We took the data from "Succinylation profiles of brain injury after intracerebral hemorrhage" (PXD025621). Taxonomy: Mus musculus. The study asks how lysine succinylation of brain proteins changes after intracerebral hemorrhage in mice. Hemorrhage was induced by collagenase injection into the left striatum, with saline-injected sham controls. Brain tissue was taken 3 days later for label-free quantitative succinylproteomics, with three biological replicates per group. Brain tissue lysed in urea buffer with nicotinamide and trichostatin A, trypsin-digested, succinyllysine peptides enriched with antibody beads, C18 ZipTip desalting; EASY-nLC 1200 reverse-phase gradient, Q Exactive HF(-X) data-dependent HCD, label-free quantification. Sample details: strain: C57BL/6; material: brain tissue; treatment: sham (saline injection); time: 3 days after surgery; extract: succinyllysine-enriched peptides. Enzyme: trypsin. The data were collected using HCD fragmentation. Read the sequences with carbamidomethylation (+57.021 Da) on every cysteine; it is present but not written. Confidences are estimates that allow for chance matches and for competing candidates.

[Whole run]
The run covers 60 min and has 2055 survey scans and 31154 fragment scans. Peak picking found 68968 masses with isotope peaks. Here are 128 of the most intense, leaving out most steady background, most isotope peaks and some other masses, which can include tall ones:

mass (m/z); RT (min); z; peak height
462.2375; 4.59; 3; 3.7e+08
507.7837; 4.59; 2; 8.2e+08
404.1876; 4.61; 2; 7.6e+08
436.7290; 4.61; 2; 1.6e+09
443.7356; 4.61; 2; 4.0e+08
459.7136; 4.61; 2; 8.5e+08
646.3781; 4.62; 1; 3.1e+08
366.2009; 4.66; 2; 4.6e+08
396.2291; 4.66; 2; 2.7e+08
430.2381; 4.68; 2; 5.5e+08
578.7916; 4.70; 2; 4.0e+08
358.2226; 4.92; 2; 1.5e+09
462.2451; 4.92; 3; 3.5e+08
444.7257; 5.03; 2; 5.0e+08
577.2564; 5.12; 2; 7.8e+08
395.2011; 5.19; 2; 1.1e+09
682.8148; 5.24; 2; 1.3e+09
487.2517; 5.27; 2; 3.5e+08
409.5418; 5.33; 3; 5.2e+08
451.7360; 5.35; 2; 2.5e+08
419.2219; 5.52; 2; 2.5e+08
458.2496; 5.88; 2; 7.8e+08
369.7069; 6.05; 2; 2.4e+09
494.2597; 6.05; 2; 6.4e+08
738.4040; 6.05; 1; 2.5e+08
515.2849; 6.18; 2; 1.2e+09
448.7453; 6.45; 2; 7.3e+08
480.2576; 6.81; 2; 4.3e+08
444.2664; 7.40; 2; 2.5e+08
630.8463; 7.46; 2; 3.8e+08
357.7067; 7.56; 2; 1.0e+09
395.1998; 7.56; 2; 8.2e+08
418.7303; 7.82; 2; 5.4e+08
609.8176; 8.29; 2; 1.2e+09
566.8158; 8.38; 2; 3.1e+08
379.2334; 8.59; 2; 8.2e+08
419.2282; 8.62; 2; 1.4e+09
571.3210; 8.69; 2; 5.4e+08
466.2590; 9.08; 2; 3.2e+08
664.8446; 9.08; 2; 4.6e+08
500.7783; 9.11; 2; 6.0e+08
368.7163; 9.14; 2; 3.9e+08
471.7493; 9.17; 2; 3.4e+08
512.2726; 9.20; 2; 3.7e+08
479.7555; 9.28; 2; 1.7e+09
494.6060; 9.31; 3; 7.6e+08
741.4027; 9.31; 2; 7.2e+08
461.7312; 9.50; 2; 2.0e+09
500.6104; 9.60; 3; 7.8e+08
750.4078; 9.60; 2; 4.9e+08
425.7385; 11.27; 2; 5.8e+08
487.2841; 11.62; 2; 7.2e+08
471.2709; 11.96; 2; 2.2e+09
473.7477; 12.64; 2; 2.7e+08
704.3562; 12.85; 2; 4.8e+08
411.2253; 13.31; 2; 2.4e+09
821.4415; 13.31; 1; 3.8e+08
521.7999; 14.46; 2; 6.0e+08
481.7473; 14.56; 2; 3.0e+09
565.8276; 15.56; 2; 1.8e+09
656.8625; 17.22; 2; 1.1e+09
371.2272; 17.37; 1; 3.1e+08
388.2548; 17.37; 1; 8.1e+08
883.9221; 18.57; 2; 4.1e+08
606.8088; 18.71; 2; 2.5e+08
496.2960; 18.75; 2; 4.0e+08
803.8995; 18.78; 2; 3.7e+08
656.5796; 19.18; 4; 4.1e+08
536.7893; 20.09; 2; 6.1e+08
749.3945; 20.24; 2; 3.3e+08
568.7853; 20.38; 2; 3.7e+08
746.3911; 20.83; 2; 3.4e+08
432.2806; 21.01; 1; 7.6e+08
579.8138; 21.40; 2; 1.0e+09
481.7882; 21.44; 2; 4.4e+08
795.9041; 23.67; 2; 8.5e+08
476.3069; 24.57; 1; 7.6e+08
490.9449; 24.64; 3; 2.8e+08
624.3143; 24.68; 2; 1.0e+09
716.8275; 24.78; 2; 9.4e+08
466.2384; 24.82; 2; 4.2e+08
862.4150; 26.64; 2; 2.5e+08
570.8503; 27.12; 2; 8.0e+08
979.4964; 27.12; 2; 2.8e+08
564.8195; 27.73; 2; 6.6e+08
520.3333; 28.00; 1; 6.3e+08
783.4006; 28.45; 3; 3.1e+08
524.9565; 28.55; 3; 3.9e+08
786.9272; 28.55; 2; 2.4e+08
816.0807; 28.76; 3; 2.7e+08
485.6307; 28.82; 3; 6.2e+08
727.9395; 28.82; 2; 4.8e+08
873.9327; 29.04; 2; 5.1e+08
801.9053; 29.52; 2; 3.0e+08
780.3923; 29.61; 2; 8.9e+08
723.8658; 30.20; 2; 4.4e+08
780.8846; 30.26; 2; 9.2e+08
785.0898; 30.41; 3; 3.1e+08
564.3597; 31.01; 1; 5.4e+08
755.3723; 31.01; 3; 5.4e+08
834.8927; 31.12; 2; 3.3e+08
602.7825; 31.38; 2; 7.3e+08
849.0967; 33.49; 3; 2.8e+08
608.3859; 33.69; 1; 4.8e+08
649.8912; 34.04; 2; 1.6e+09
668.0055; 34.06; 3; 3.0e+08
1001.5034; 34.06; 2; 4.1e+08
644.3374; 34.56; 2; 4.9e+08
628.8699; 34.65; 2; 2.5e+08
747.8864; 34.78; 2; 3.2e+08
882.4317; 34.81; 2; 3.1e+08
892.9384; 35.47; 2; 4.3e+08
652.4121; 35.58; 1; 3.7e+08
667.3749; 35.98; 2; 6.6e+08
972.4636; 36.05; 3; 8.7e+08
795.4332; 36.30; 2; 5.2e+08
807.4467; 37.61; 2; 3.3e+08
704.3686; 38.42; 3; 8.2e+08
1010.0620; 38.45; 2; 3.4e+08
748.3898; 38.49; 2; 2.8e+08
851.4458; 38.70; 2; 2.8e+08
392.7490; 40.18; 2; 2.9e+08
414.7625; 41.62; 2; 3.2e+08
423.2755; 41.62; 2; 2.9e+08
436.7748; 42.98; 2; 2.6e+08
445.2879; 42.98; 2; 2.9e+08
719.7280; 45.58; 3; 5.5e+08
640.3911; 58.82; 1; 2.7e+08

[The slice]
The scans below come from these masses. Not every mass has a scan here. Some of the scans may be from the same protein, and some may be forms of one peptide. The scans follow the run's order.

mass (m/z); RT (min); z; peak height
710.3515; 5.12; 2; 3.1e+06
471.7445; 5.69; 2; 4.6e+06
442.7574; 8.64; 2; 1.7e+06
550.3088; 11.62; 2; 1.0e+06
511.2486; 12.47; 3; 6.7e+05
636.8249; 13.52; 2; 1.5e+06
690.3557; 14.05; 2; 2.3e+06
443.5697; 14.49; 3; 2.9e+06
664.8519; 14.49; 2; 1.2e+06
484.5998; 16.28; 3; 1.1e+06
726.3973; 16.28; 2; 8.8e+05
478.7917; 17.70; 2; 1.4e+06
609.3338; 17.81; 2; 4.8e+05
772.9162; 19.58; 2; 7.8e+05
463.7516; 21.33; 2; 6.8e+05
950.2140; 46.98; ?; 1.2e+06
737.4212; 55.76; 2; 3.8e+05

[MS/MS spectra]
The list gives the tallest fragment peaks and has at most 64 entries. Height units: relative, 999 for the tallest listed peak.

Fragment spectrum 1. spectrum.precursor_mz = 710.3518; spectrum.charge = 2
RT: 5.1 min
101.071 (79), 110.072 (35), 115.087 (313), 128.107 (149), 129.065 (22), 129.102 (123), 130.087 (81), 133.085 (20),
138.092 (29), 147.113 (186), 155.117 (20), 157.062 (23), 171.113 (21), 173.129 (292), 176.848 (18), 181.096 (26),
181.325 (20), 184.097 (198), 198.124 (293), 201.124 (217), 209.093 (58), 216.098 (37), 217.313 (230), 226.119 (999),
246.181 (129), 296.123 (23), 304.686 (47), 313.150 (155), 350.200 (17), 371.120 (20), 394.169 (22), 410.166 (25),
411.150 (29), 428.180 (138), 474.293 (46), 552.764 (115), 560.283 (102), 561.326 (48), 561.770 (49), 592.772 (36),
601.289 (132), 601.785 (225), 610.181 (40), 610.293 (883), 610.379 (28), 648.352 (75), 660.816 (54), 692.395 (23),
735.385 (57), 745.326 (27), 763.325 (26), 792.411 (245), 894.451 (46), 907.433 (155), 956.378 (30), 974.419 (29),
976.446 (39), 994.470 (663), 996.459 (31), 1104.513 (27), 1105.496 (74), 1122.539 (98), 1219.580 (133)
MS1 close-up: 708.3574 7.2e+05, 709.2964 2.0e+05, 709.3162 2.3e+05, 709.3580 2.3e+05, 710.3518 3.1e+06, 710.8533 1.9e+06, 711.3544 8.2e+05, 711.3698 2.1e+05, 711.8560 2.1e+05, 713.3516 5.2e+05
Hits:
* VTPQSDGSSSK(+100.02)VK (0.99)
Protein: Heat shock 70 kDa protein 4 (Hspa4, Q61316)
Assigned peaks: 147.113 [y1], 246.181 [y2], 474.293 [y3], 561.326 [y4], 648.352 [y5], 735.385 [y6], 792.411 [y7], 907.433 [y8], 994.470 [y9], 1122.539 [y10], 561.770 [y10 2+], 1219.580 [y11], 610.293 [y11 2+], 660.816 [y12 2+], 201.124 [b2], 129.102 [y1-H2O], 130.087 [y1-NH3], 1104.513 [y10-H2O], 1105.496 [y10-NH3], 552.764 [y10-H2O 2+], 601.289 [y11-H2O 2+], 601.785 [y11-NH3 2+], 173.129 [a2], 198.124 [PQ-CO internal], 216.098 [QS internal], 226.119 [PQ internal], 313.150 [PQS internal], 428.180 [PQSD internal], 101.071 [Imm-Q]

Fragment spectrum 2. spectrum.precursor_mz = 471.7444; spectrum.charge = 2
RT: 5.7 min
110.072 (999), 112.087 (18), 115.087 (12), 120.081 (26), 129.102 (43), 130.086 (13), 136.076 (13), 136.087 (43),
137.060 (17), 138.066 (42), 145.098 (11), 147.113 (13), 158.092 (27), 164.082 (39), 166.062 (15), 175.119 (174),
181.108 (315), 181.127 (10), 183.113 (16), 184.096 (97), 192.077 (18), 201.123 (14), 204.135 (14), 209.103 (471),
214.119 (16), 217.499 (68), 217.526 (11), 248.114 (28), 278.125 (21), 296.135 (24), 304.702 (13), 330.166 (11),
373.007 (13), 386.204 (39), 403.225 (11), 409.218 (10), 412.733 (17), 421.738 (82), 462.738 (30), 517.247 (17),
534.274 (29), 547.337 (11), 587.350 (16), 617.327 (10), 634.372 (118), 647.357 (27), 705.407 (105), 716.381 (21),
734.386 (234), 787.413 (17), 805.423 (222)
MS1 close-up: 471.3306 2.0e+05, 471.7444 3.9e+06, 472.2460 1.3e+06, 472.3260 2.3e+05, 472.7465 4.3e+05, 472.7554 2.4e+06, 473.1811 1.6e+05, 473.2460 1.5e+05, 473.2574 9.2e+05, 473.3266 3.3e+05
Hits:
* HASLMK(+100.02)R (0.99)
Protein: Spectrin alpha chain, non-erythrocytic 1 (Sptan1, P16546)
Assigned peaks: 175.119 [y1], 403.225 [y2], 534.274 [y3], 647.357 [y4], 734.386 [y5], 805.423 [y6], 209.103 [b2], 296.135 [b3], 409.218 [b4], 158.092 [y1-NH3], 386.204 [y2-NH3], 517.247 [y3-NH3], 716.381 [y5-H2O], 787.413 [y6-H2O], 278.125 [b3-H2O], 181.108 [a2], 462.738 [parent-H2O 2+], 183.113 [SL-H2O internal], 201.123 [SL internal], 110.072 [Imm-H], 112.087 [Imm-R-NH3]

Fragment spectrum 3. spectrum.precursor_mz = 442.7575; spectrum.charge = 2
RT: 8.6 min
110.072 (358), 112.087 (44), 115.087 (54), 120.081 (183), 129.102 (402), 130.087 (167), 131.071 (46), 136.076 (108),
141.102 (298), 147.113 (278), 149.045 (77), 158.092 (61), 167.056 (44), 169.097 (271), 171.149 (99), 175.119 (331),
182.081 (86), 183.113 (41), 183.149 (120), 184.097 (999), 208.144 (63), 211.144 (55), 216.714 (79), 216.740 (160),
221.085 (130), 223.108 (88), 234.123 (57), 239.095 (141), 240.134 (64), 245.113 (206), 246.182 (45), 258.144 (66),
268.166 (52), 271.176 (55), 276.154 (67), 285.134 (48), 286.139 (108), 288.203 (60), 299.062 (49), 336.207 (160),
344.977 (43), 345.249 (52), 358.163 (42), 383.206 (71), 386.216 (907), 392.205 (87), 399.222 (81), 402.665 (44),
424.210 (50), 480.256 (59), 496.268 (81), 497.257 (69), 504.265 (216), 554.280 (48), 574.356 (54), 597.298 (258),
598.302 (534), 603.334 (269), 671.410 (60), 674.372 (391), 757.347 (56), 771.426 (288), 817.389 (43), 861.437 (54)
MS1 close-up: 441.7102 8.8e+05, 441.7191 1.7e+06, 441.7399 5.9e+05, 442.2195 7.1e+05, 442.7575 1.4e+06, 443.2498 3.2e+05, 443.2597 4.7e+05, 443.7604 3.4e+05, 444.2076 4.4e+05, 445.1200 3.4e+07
Hits:
* IPAVK(+100.02)EK (0.98)
Protein: Heat shock 70 kDa protein 4 (Hspa4, Q61316)
Assigned peaks: 147.113 [y1], 276.154 [y2], 504.265 [y3], 603.334 [y4], 674.372 [y5], 771.426 [y6], 386.216 [y6 2+], 211.144 [b2], 129.102 [y1-H2O], 130.087 [y1-NH3], 258.144 [y2-H2O], 183.149 [a2], 268.166 [PAV internal], 399.222 [AVK(+100.02) internal]

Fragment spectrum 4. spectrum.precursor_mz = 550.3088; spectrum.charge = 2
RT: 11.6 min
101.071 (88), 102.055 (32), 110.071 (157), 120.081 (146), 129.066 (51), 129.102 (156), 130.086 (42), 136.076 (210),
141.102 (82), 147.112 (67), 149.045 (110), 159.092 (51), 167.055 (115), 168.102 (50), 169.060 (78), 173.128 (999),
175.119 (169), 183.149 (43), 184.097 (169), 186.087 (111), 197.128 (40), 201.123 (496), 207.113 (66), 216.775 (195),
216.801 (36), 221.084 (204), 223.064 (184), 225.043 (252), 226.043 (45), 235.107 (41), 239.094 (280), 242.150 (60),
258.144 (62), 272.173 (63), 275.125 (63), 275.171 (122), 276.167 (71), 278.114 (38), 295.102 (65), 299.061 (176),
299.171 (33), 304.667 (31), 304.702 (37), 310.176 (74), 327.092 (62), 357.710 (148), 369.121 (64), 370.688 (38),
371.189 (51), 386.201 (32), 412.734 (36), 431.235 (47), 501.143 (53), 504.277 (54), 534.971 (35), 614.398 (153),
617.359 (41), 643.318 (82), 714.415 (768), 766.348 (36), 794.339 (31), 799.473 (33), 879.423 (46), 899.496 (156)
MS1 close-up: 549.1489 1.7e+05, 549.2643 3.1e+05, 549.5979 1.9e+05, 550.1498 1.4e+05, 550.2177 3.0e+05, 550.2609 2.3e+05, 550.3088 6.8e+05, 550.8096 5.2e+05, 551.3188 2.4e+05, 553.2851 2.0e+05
Hits:
* SLGQPIK(+100.02)TR (0.99)
Protein: Heat shock 70 kDa protein 4 (Hspa4, Q61316)
Assigned peaks: 175.119 [y1], 276.167 [y2], 504.277 [y3], 617.359 [y4], 714.415 [y5], 357.710 [y5 2+], 899.496 [y7], 201.123 [b2], 258.144 [b3], 386.201 [b4], 173.128 [a2], 299.171 [LGQ internal], 101.071 [Imm-Q]

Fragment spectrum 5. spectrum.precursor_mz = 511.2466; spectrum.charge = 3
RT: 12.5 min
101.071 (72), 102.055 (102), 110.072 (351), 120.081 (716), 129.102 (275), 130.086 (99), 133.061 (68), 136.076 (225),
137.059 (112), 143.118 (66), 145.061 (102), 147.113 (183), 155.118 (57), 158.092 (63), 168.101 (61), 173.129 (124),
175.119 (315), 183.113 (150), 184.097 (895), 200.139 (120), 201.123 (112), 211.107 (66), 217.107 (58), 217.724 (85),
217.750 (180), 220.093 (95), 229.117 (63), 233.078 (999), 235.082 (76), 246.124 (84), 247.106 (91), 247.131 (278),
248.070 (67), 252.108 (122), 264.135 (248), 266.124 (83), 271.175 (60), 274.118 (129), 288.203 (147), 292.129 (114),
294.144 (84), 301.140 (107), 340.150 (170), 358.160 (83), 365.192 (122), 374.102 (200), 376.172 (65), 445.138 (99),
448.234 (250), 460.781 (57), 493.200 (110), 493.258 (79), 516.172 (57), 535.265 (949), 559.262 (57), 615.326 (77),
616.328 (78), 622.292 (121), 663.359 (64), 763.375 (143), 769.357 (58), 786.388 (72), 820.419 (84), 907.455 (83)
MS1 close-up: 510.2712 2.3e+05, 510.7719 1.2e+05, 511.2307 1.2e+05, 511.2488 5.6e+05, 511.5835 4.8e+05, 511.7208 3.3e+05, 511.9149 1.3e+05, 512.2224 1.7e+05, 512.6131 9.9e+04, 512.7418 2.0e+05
Hits:
* LNHQEFK(+100.02)SCLR (0.99)
Protein: Spectrin alpha chain, non-erythrocytic 1 (Sptan1, P16546)
Assigned peaks: 175.119 [y1], 288.203 [y2], 448.234 [y3], 535.265 [y4], 763.375 [y5], 365.192 [b3], 247.131 [b4 2+], 622.292 [b5], 769.357 [b6], 158.092 [y1-NH3], 271.175 [y2-NH3], 211.107 [b2-NH3], 200.139 [a2], 101.071 [Imm-Q], 102.055 [Imm-E], 110.072 [Imm-H], 120.081 [Imm-F]

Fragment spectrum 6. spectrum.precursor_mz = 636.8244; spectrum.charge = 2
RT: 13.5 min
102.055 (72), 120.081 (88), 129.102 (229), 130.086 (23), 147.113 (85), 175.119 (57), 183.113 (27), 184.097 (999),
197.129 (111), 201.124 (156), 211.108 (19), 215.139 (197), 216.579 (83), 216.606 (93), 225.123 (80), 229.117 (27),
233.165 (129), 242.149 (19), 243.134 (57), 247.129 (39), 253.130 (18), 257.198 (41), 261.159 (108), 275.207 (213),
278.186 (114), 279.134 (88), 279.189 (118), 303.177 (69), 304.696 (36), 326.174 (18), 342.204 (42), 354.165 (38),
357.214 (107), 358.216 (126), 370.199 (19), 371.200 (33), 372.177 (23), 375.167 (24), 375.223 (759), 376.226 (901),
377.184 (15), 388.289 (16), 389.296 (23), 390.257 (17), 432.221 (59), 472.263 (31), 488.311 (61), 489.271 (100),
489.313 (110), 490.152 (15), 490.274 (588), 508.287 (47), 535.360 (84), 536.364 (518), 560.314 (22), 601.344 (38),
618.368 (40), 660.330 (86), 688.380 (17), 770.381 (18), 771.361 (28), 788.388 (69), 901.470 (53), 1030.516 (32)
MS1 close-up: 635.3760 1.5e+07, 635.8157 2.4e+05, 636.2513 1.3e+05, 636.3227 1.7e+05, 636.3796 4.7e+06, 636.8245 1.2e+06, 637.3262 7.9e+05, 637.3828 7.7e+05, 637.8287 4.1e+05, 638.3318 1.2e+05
Hits:
* ELELQK(+100.02)EQR (0.90)
Protein: Spectrin alpha chain, non-erythrocytic 1 (Sptan1, P16546)
Assigned peaks: 175.119 [y1], 303.177 [y2], 432.221 [y3], 660.330 [y4], 788.388 [y5], 901.470 [y6], 1030.516 [y7], 243.134 [b2], 372.177 [b3], 770.381 [y5-H2O], 771.361 [y5-NH3], 225.123 [b2-H2O], 354.165 [b3-H2O], 102.055 [a1], 215.139 [a2]

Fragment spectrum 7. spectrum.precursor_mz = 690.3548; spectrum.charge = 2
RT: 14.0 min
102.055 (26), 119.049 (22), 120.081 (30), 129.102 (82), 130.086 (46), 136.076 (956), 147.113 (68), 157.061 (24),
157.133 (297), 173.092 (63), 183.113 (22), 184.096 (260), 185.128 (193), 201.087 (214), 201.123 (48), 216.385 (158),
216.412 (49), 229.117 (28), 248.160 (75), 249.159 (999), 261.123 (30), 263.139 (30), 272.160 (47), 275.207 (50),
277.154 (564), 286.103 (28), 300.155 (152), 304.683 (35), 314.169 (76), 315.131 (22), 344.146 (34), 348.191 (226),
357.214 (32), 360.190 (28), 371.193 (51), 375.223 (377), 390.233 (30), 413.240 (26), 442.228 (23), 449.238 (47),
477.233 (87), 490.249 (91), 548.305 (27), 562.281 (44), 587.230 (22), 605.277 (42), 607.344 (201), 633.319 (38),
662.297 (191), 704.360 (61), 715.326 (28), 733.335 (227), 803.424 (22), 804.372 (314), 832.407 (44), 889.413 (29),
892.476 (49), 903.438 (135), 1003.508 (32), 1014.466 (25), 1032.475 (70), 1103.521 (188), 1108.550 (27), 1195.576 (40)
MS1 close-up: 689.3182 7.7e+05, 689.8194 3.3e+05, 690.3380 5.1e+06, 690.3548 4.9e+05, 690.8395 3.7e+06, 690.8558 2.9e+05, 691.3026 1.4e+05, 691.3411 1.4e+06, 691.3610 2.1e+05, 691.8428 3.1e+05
Hits:
* ALSSEGK(+100.02)PYVTK (0.99)
Protein: Spectrin alpha chain, non-erythrocytic 1 (Sptan1, P16546)
Assigned peaks: 147.113 [y1], 248.160 [y2], 607.344 [y5], 892.476 [y7], 1108.550 [y9], 1195.576 [y10], 185.128 [b2], 272.160 [b3], 129.102 [y1-H2O], 130.086 [y1-NH3], 1003.508 [y8-H2O], 157.133 [a2], 360.190 [PYV internal], 102.055 [Imm-E], 136.076 [Imm-Y]

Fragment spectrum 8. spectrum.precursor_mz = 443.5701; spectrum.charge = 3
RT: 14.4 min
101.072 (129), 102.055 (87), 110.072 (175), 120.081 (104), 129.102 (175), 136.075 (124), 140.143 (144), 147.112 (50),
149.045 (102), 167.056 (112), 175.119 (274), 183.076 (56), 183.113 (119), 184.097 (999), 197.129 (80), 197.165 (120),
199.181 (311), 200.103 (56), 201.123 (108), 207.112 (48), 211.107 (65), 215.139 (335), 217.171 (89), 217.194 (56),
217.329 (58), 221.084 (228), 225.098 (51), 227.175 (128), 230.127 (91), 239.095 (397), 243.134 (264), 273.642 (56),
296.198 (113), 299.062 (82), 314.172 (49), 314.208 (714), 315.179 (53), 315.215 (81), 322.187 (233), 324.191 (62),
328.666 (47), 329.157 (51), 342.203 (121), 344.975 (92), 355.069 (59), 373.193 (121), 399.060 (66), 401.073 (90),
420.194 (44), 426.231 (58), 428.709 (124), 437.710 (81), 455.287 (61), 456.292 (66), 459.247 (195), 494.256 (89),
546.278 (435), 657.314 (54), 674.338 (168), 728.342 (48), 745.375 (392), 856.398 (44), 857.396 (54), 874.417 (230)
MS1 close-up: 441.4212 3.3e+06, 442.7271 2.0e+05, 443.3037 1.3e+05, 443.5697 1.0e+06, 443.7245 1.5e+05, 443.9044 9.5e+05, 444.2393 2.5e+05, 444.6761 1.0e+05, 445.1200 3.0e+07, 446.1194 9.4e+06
Hits:
* K(+100.02)LLEAQSHFR (0.99)
Protein: Spectrin alpha chain, non-erythrocytic 1 (Sptan1, P16546)
Assigned peaks: 175.119 [y1], 322.187 [y2], 459.247 [y3], 230.127 [y3 2+], 546.278 [y4], 273.642 [y4 2+], 674.338 [y5], 745.375 [y6], 373.193 [y6 2+], 874.417 [y7], 437.710 [y7 2+], 494.256 [y8 2+], 342.203 [b2], 455.287 [b3], 657.314 [y5-NH3], 328.666 [y5-H2O 2+], 329.157 [y5-NH3 2+], 728.342 [y6-NH3], 857.396 [y7-NH3], 428.709 [y7-H2O 2+], 324.191 [b2-H2O], 201.123 [a1], 314.208 [a2], 199.181 [LL-CO internal], 200.103 [AQ internal], 215.139 [LE-CO internal], 225.098 [SH internal], 227.175 [LL internal], 243.134 [LE internal], 314.172 [LEA internal], 101.072 [Imm-Q], 102.055 [Imm-E], 110.072 [Imm-H], 120.081 [Imm-F]

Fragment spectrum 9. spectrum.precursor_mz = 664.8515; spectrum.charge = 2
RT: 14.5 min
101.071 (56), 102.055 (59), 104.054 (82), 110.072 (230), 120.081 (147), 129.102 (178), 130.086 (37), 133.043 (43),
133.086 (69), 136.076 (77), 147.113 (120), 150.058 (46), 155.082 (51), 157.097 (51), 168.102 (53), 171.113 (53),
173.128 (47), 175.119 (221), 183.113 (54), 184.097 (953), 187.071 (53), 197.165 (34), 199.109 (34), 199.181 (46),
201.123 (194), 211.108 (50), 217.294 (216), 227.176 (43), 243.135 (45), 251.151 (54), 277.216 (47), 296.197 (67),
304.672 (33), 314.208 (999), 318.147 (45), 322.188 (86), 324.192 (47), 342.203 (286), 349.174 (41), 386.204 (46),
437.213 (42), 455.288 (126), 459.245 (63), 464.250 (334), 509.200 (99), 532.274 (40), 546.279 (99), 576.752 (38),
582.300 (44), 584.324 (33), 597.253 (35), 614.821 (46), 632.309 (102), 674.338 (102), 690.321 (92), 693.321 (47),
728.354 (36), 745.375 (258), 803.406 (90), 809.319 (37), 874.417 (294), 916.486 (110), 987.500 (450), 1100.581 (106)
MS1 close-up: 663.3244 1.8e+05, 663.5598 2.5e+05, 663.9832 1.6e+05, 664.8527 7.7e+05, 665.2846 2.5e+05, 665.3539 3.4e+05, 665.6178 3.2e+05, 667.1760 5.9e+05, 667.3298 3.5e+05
The same neutral mass as scan 8, in a different charge state and at about the same time. The peaks in common include that scan's b3, y1, y2, y3, y4, y5, y6 and y7.
Hits:
* K(+100.02)LLEAQSHFR (0.99)
Protein: Spectrin alpha chain, non-erythrocytic 1 (Sptan1, P16546)
Assigned peaks: 175.119 [y1], 322.188 [y2], 459.245 [y3], 546.279 [y4], 674.338 [y5], 745.375 [y6], 874.417 [y7], 987.500 [y8], 1100.581 [y9], 342.203 [b2], 455.288 [b3], 584.324 [b4], 728.354 [y6-NH3], 324.192 [b2-H2O], 201.123 [a1], 314.208 [a2], 199.181 [LL-CO internal], 227.176 [LL internal], 243.135 [LE internal], 101.071 [Imm-Q], 102.055 [Imm-E], 110.072 [Imm-H], 120.081 [Imm-F]

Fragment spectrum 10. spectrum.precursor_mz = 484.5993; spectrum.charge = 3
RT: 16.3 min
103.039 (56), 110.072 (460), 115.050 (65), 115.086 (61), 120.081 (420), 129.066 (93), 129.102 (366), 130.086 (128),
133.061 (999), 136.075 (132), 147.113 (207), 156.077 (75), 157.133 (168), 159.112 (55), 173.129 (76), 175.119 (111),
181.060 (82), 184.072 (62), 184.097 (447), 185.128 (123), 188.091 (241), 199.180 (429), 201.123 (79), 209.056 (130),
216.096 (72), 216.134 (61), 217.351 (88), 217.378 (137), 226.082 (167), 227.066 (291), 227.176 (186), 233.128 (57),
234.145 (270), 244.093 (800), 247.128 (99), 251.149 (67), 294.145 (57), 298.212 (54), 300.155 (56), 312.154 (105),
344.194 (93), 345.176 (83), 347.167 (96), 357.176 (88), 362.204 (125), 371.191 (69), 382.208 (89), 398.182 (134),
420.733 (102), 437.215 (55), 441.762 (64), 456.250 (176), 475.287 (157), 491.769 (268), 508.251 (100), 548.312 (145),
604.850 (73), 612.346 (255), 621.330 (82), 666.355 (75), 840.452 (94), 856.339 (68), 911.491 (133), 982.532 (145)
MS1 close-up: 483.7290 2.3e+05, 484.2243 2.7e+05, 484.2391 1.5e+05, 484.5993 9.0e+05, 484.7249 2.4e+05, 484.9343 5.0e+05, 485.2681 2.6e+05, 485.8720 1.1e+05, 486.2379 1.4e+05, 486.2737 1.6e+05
Hits:
* DQLLAAK(+100.02)HIQSK (0.99)
Protein: Spectrin alpha chain, non-erythrocytic 1 (Sptan1, P16546)
Assigned peaks: 147.113 [y1], 234.145 [y2], 362.204 [y3], 475.287 [y4], 911.491 [y7], 456.250 [y7 2+], 982.532 [y8], 491.769 [y8 2+], 548.312 [y9 2+], 604.850 [y10 2+], 244.093 [b2], 357.176 [b3], 840.452 [b7], 129.102 [y1-H2O], 130.086 [y1-NH3], 216.134 [y2-H2O], 344.194 [y3-H2O], 345.176 [y3-NH3], 226.082 [b2-H2O], 227.066 [b2-NH3], 216.096 [a2], 157.133 [LA-CO internal], 185.128 [LA internal], 199.180 [LL-CO internal], 227.176 [LL internal], 251.149 [HI internal], 298.212 [LLA internal], 300.155 [AK(+100.02) internal], 371.191 [AAK(+100.02) internal], 437.215 [AK(+100.02)H internal], 508.251 [AAK(+100.02)H internal], 110.072 [Imm-H]

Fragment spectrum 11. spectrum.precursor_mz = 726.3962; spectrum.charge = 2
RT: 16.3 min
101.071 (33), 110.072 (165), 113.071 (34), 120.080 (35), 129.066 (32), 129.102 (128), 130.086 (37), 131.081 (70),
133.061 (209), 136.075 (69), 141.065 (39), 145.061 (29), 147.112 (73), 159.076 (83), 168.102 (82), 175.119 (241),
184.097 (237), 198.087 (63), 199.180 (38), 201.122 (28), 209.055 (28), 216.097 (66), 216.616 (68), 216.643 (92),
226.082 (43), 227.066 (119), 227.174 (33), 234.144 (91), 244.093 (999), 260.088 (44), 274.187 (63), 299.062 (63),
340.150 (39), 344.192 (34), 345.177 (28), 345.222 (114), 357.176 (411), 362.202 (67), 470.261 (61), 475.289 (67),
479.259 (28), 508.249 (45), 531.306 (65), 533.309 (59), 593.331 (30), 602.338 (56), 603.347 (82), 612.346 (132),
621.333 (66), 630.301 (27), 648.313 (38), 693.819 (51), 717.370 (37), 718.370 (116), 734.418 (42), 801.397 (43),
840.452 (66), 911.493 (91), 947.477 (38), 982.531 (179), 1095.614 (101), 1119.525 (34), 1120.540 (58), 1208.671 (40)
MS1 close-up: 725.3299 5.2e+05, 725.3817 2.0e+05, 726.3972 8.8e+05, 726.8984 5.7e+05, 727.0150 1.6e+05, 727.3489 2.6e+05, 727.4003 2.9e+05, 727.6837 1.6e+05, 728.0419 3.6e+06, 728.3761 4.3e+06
The same neutral mass as scan 10, at another charge and at about the same time. Recurring here: scan 10's b3, b7, y1, y2, y3, y4, y7 and y8.
Hits:
* DQLLAAK(+100.02)HIQSK (0.99)
Protein: Spectrin alpha chain, non-erythrocytic 1 (Sptan1, P16546)
Assigned peaks: 147.112 [y1], 234.144 [y2], 362.202 [y3], 475.289 [y4], 911.493 [y7], 982.531 [y8], 1095.614 [y9], 244.093 [b2], 357.176 [b3], 470.261 [b4], 840.452 [b7], 129.102 [y1-H2O], 130.086 [y1-NH3], 344.192 [y3-H2O], 345.177 [y3-NH3], 226.082 [b2-H2O], 227.066 [b2-NH3], 340.150 [b3-NH3], 216.097 [a2], 199.180 [LL-CO internal], 227.174 [LL internal], 479.259 [K(+100.02)HI internal], 508.249 [AAK(+100.02)H internal], 101.071 [Imm-Q], 110.072 [Imm-H]

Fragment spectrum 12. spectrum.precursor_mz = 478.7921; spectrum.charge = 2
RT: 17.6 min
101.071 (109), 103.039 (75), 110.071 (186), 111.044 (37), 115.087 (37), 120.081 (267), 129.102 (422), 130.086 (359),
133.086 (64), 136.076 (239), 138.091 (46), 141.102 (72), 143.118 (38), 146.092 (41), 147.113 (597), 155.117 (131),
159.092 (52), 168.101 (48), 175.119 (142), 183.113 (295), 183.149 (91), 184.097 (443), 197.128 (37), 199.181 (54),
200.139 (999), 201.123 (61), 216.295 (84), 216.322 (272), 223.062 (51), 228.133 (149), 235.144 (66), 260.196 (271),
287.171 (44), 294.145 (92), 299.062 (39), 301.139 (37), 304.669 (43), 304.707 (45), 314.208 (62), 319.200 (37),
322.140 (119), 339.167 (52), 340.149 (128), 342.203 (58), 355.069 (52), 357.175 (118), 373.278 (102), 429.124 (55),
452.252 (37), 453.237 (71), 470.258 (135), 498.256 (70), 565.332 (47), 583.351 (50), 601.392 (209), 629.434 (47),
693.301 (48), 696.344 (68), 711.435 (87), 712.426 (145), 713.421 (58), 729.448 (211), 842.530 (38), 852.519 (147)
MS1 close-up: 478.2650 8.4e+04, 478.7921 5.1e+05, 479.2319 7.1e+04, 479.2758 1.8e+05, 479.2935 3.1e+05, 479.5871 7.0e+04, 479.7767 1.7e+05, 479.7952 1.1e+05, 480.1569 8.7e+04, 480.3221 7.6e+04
Hits:
* NLQK(+100.02)IIK (0.99)
Protein: Spectrin alpha chain, non-erythrocytic 1 (Sptan1, P16546)
Assigned peaks: 147.113 [y1], 260.196 [y2], 373.278 [y3], 601.392 [y4], 729.448 [y5], 842.530 [y6], 228.133 [b2], 129.102 [y1-H2O], 130.086 [y1-NH3], 712.426 [y5-NH3], 339.167 [b3-NH3], 200.139 [a2], 470.258 [LQK(+100.02) internal], 101.071 [Imm-Q]

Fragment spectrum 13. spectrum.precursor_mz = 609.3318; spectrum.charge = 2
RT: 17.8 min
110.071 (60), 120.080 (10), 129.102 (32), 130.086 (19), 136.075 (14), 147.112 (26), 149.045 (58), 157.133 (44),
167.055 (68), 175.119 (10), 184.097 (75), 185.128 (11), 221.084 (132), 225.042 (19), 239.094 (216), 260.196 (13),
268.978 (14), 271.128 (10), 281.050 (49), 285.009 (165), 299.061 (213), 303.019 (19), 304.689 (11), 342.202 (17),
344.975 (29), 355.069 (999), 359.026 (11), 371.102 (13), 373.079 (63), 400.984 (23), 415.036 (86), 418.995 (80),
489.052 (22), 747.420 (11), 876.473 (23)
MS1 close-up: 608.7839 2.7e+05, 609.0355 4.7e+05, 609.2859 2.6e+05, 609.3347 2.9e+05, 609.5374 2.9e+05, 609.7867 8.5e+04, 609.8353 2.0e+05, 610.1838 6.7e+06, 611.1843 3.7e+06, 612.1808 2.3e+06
Hits:
* LK(+100.02)ETAESVLK (0.90)
Protein: Heat shock 70 kDa protein 4 (Hspa4, Q61316)
Assigned peaks: 147.112 [y1], 260.196 [y2], 747.420 [y7], 876.473 [y8], 342.202 [b2], 129.102 [y1-H2O], 130.086 [y1-NH3]

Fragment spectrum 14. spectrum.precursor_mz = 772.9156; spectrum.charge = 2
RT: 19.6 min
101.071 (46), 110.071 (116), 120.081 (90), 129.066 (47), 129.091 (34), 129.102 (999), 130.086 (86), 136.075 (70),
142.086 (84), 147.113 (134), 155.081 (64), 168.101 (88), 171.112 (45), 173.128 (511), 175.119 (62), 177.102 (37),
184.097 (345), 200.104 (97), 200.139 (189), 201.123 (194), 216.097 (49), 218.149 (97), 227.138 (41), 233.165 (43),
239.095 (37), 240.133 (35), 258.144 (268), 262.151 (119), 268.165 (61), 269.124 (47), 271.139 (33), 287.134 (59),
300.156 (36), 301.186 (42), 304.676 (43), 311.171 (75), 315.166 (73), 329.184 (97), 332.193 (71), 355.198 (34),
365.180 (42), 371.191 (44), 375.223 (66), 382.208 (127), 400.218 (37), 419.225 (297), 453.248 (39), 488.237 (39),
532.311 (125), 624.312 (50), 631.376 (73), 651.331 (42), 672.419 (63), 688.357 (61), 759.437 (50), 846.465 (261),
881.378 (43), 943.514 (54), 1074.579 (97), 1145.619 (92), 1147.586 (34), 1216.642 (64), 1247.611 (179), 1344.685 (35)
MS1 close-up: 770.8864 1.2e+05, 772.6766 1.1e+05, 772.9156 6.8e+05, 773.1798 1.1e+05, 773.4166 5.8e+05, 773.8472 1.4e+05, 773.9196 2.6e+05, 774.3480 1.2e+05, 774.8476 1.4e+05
Hits:
* SIGAAAK(+100.02)SQVISNAK (0.99)
Protein: Heat shock 70 kDa protein 4 (Hspa4, Q61316)
Assigned peaks: 147.113 [y1], 218.149 [y2], 332.193 [y3], 419.225 [y4], 532.311 [y5], 631.376 [y6], 759.437 [y7], 846.465 [y8], 1074.579 [y9], 1145.619 [y10], 1216.642 [y11], 201.123 [b2], 258.144 [b3], 329.184 [b4], 400.218 [b5], 129.102 [y1-H2O], 130.086 [y1-NH3], 200.139 [y2-H2O], 315.166 [y3-NH3], 240.133 [b3-H2O], 311.171 [b4-H2O], 382.208 [b5-H2O], 453.248 [b6-H2O], 173.128 [a2], 301.186 [a4], 129.066 [GA internal], 171.112 [IG internal], 200.104 [GAA internal], 216.097 [SQ internal], 271.139 [GAAA internal], 300.156 [AK(+100.02) internal], 371.191 [AAK(+100.02) internal], 101.071 [Imm-Q]

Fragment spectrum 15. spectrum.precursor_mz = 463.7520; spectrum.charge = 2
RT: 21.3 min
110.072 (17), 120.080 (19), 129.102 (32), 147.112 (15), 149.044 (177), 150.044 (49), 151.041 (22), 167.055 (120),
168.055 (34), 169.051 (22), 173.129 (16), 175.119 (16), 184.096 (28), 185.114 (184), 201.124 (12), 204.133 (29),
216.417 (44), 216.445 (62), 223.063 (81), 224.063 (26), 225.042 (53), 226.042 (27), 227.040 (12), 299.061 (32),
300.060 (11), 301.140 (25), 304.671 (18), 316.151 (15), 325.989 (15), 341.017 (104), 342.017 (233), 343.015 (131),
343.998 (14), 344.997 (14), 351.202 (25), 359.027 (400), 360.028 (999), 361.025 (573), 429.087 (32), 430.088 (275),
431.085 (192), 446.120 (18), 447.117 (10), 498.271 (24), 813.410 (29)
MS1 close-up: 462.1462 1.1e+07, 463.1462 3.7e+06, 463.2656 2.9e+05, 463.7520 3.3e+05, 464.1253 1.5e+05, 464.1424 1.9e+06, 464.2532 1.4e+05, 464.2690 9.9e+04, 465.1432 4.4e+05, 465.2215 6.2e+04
Hits:
* ISK(+100.02)FFGK (0.90)
Protein: Heat shock 70 kDa protein 4 (Hspa4, Q61316)
Assigned peaks: 147.112 [y1], 204.133 [y2], 351.202 [y3], 498.271 [y4], 813.410 [y6], 201.124 [b2], 129.102 [y1-H2O], 173.129 [a2], 120.080 [Imm-F]

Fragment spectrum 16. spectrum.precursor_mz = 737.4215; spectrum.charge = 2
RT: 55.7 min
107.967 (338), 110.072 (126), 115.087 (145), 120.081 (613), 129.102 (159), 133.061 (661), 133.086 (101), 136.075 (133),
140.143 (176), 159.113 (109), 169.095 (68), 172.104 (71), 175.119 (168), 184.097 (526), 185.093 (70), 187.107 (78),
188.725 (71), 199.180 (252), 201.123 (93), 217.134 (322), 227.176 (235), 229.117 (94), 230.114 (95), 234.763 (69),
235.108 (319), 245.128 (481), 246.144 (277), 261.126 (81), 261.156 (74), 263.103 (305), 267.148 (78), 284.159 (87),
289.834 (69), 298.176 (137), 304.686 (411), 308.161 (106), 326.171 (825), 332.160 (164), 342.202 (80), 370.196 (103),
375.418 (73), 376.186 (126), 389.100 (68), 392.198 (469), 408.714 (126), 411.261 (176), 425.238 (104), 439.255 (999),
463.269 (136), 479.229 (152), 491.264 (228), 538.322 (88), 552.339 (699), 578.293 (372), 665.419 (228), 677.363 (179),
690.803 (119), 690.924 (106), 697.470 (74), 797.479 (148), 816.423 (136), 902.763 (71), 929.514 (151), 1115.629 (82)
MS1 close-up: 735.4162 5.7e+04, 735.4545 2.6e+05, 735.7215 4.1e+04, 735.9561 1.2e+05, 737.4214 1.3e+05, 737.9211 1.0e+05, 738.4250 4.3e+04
Hits: none found

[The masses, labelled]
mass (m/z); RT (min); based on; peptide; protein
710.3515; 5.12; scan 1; VTPQSDGSSSK(+100.02)VK; Hspa4
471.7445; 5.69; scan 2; HASLMK(+100.02)R; Sptan1
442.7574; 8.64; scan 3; IPAVK(+100.02)EK; Hspa4
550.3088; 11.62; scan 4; SLGQPIK(+100.02)TR; Hspa4
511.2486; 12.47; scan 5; LNHQEFK(+100.02)SCLR; Sptan1
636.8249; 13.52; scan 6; ELELQK(+100.02)EQR; Sptan1
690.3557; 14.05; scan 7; ALSSEGK(+100.02)PYVTK; Sptan1
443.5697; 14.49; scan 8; K(+100.02)LLEAQSHFR; Sptan1
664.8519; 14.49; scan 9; K(+100.02)LLEAQSHFR; Sptan1
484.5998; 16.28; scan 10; DQLLAAK(+100.02)HIQSK; Sptan1
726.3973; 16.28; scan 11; DQLLAAK(+100.02)HIQSK; Sptan1
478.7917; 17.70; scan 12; NLQK(+100.02)IIK; Sptan1
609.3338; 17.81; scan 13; LK(+100.02)ETAESVLK; Hspa4
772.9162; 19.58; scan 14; SIGAAAK(+100.02)SQVISNAK; Hspa4
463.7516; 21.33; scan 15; ISK(+100.02)FFGK; Hspa4
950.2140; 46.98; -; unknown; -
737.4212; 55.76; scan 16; unknown; -

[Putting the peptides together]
- Scans 1, 3, 4, 13, 14 and 15: 6 peptides of Heat shock 70 kDa protein 4 (Hspa4, Q61316). These scans cover residues 47-61, 125-134, 347-360, 467-479 and 681-689 of its 841 residues.
- Scans 2, 5, 6, 7, 8, 9, 10, 11 and 12: 7 peptides of Spectrin alpha chain, non-erythrocytic 1 (Sptan1, P16546). These scans cover residues 2041-2052, 2058-2064, 2078-2087, 2181-2187, 2190-2198, 2343-2353 and 2415-2426 of its 2472 residues.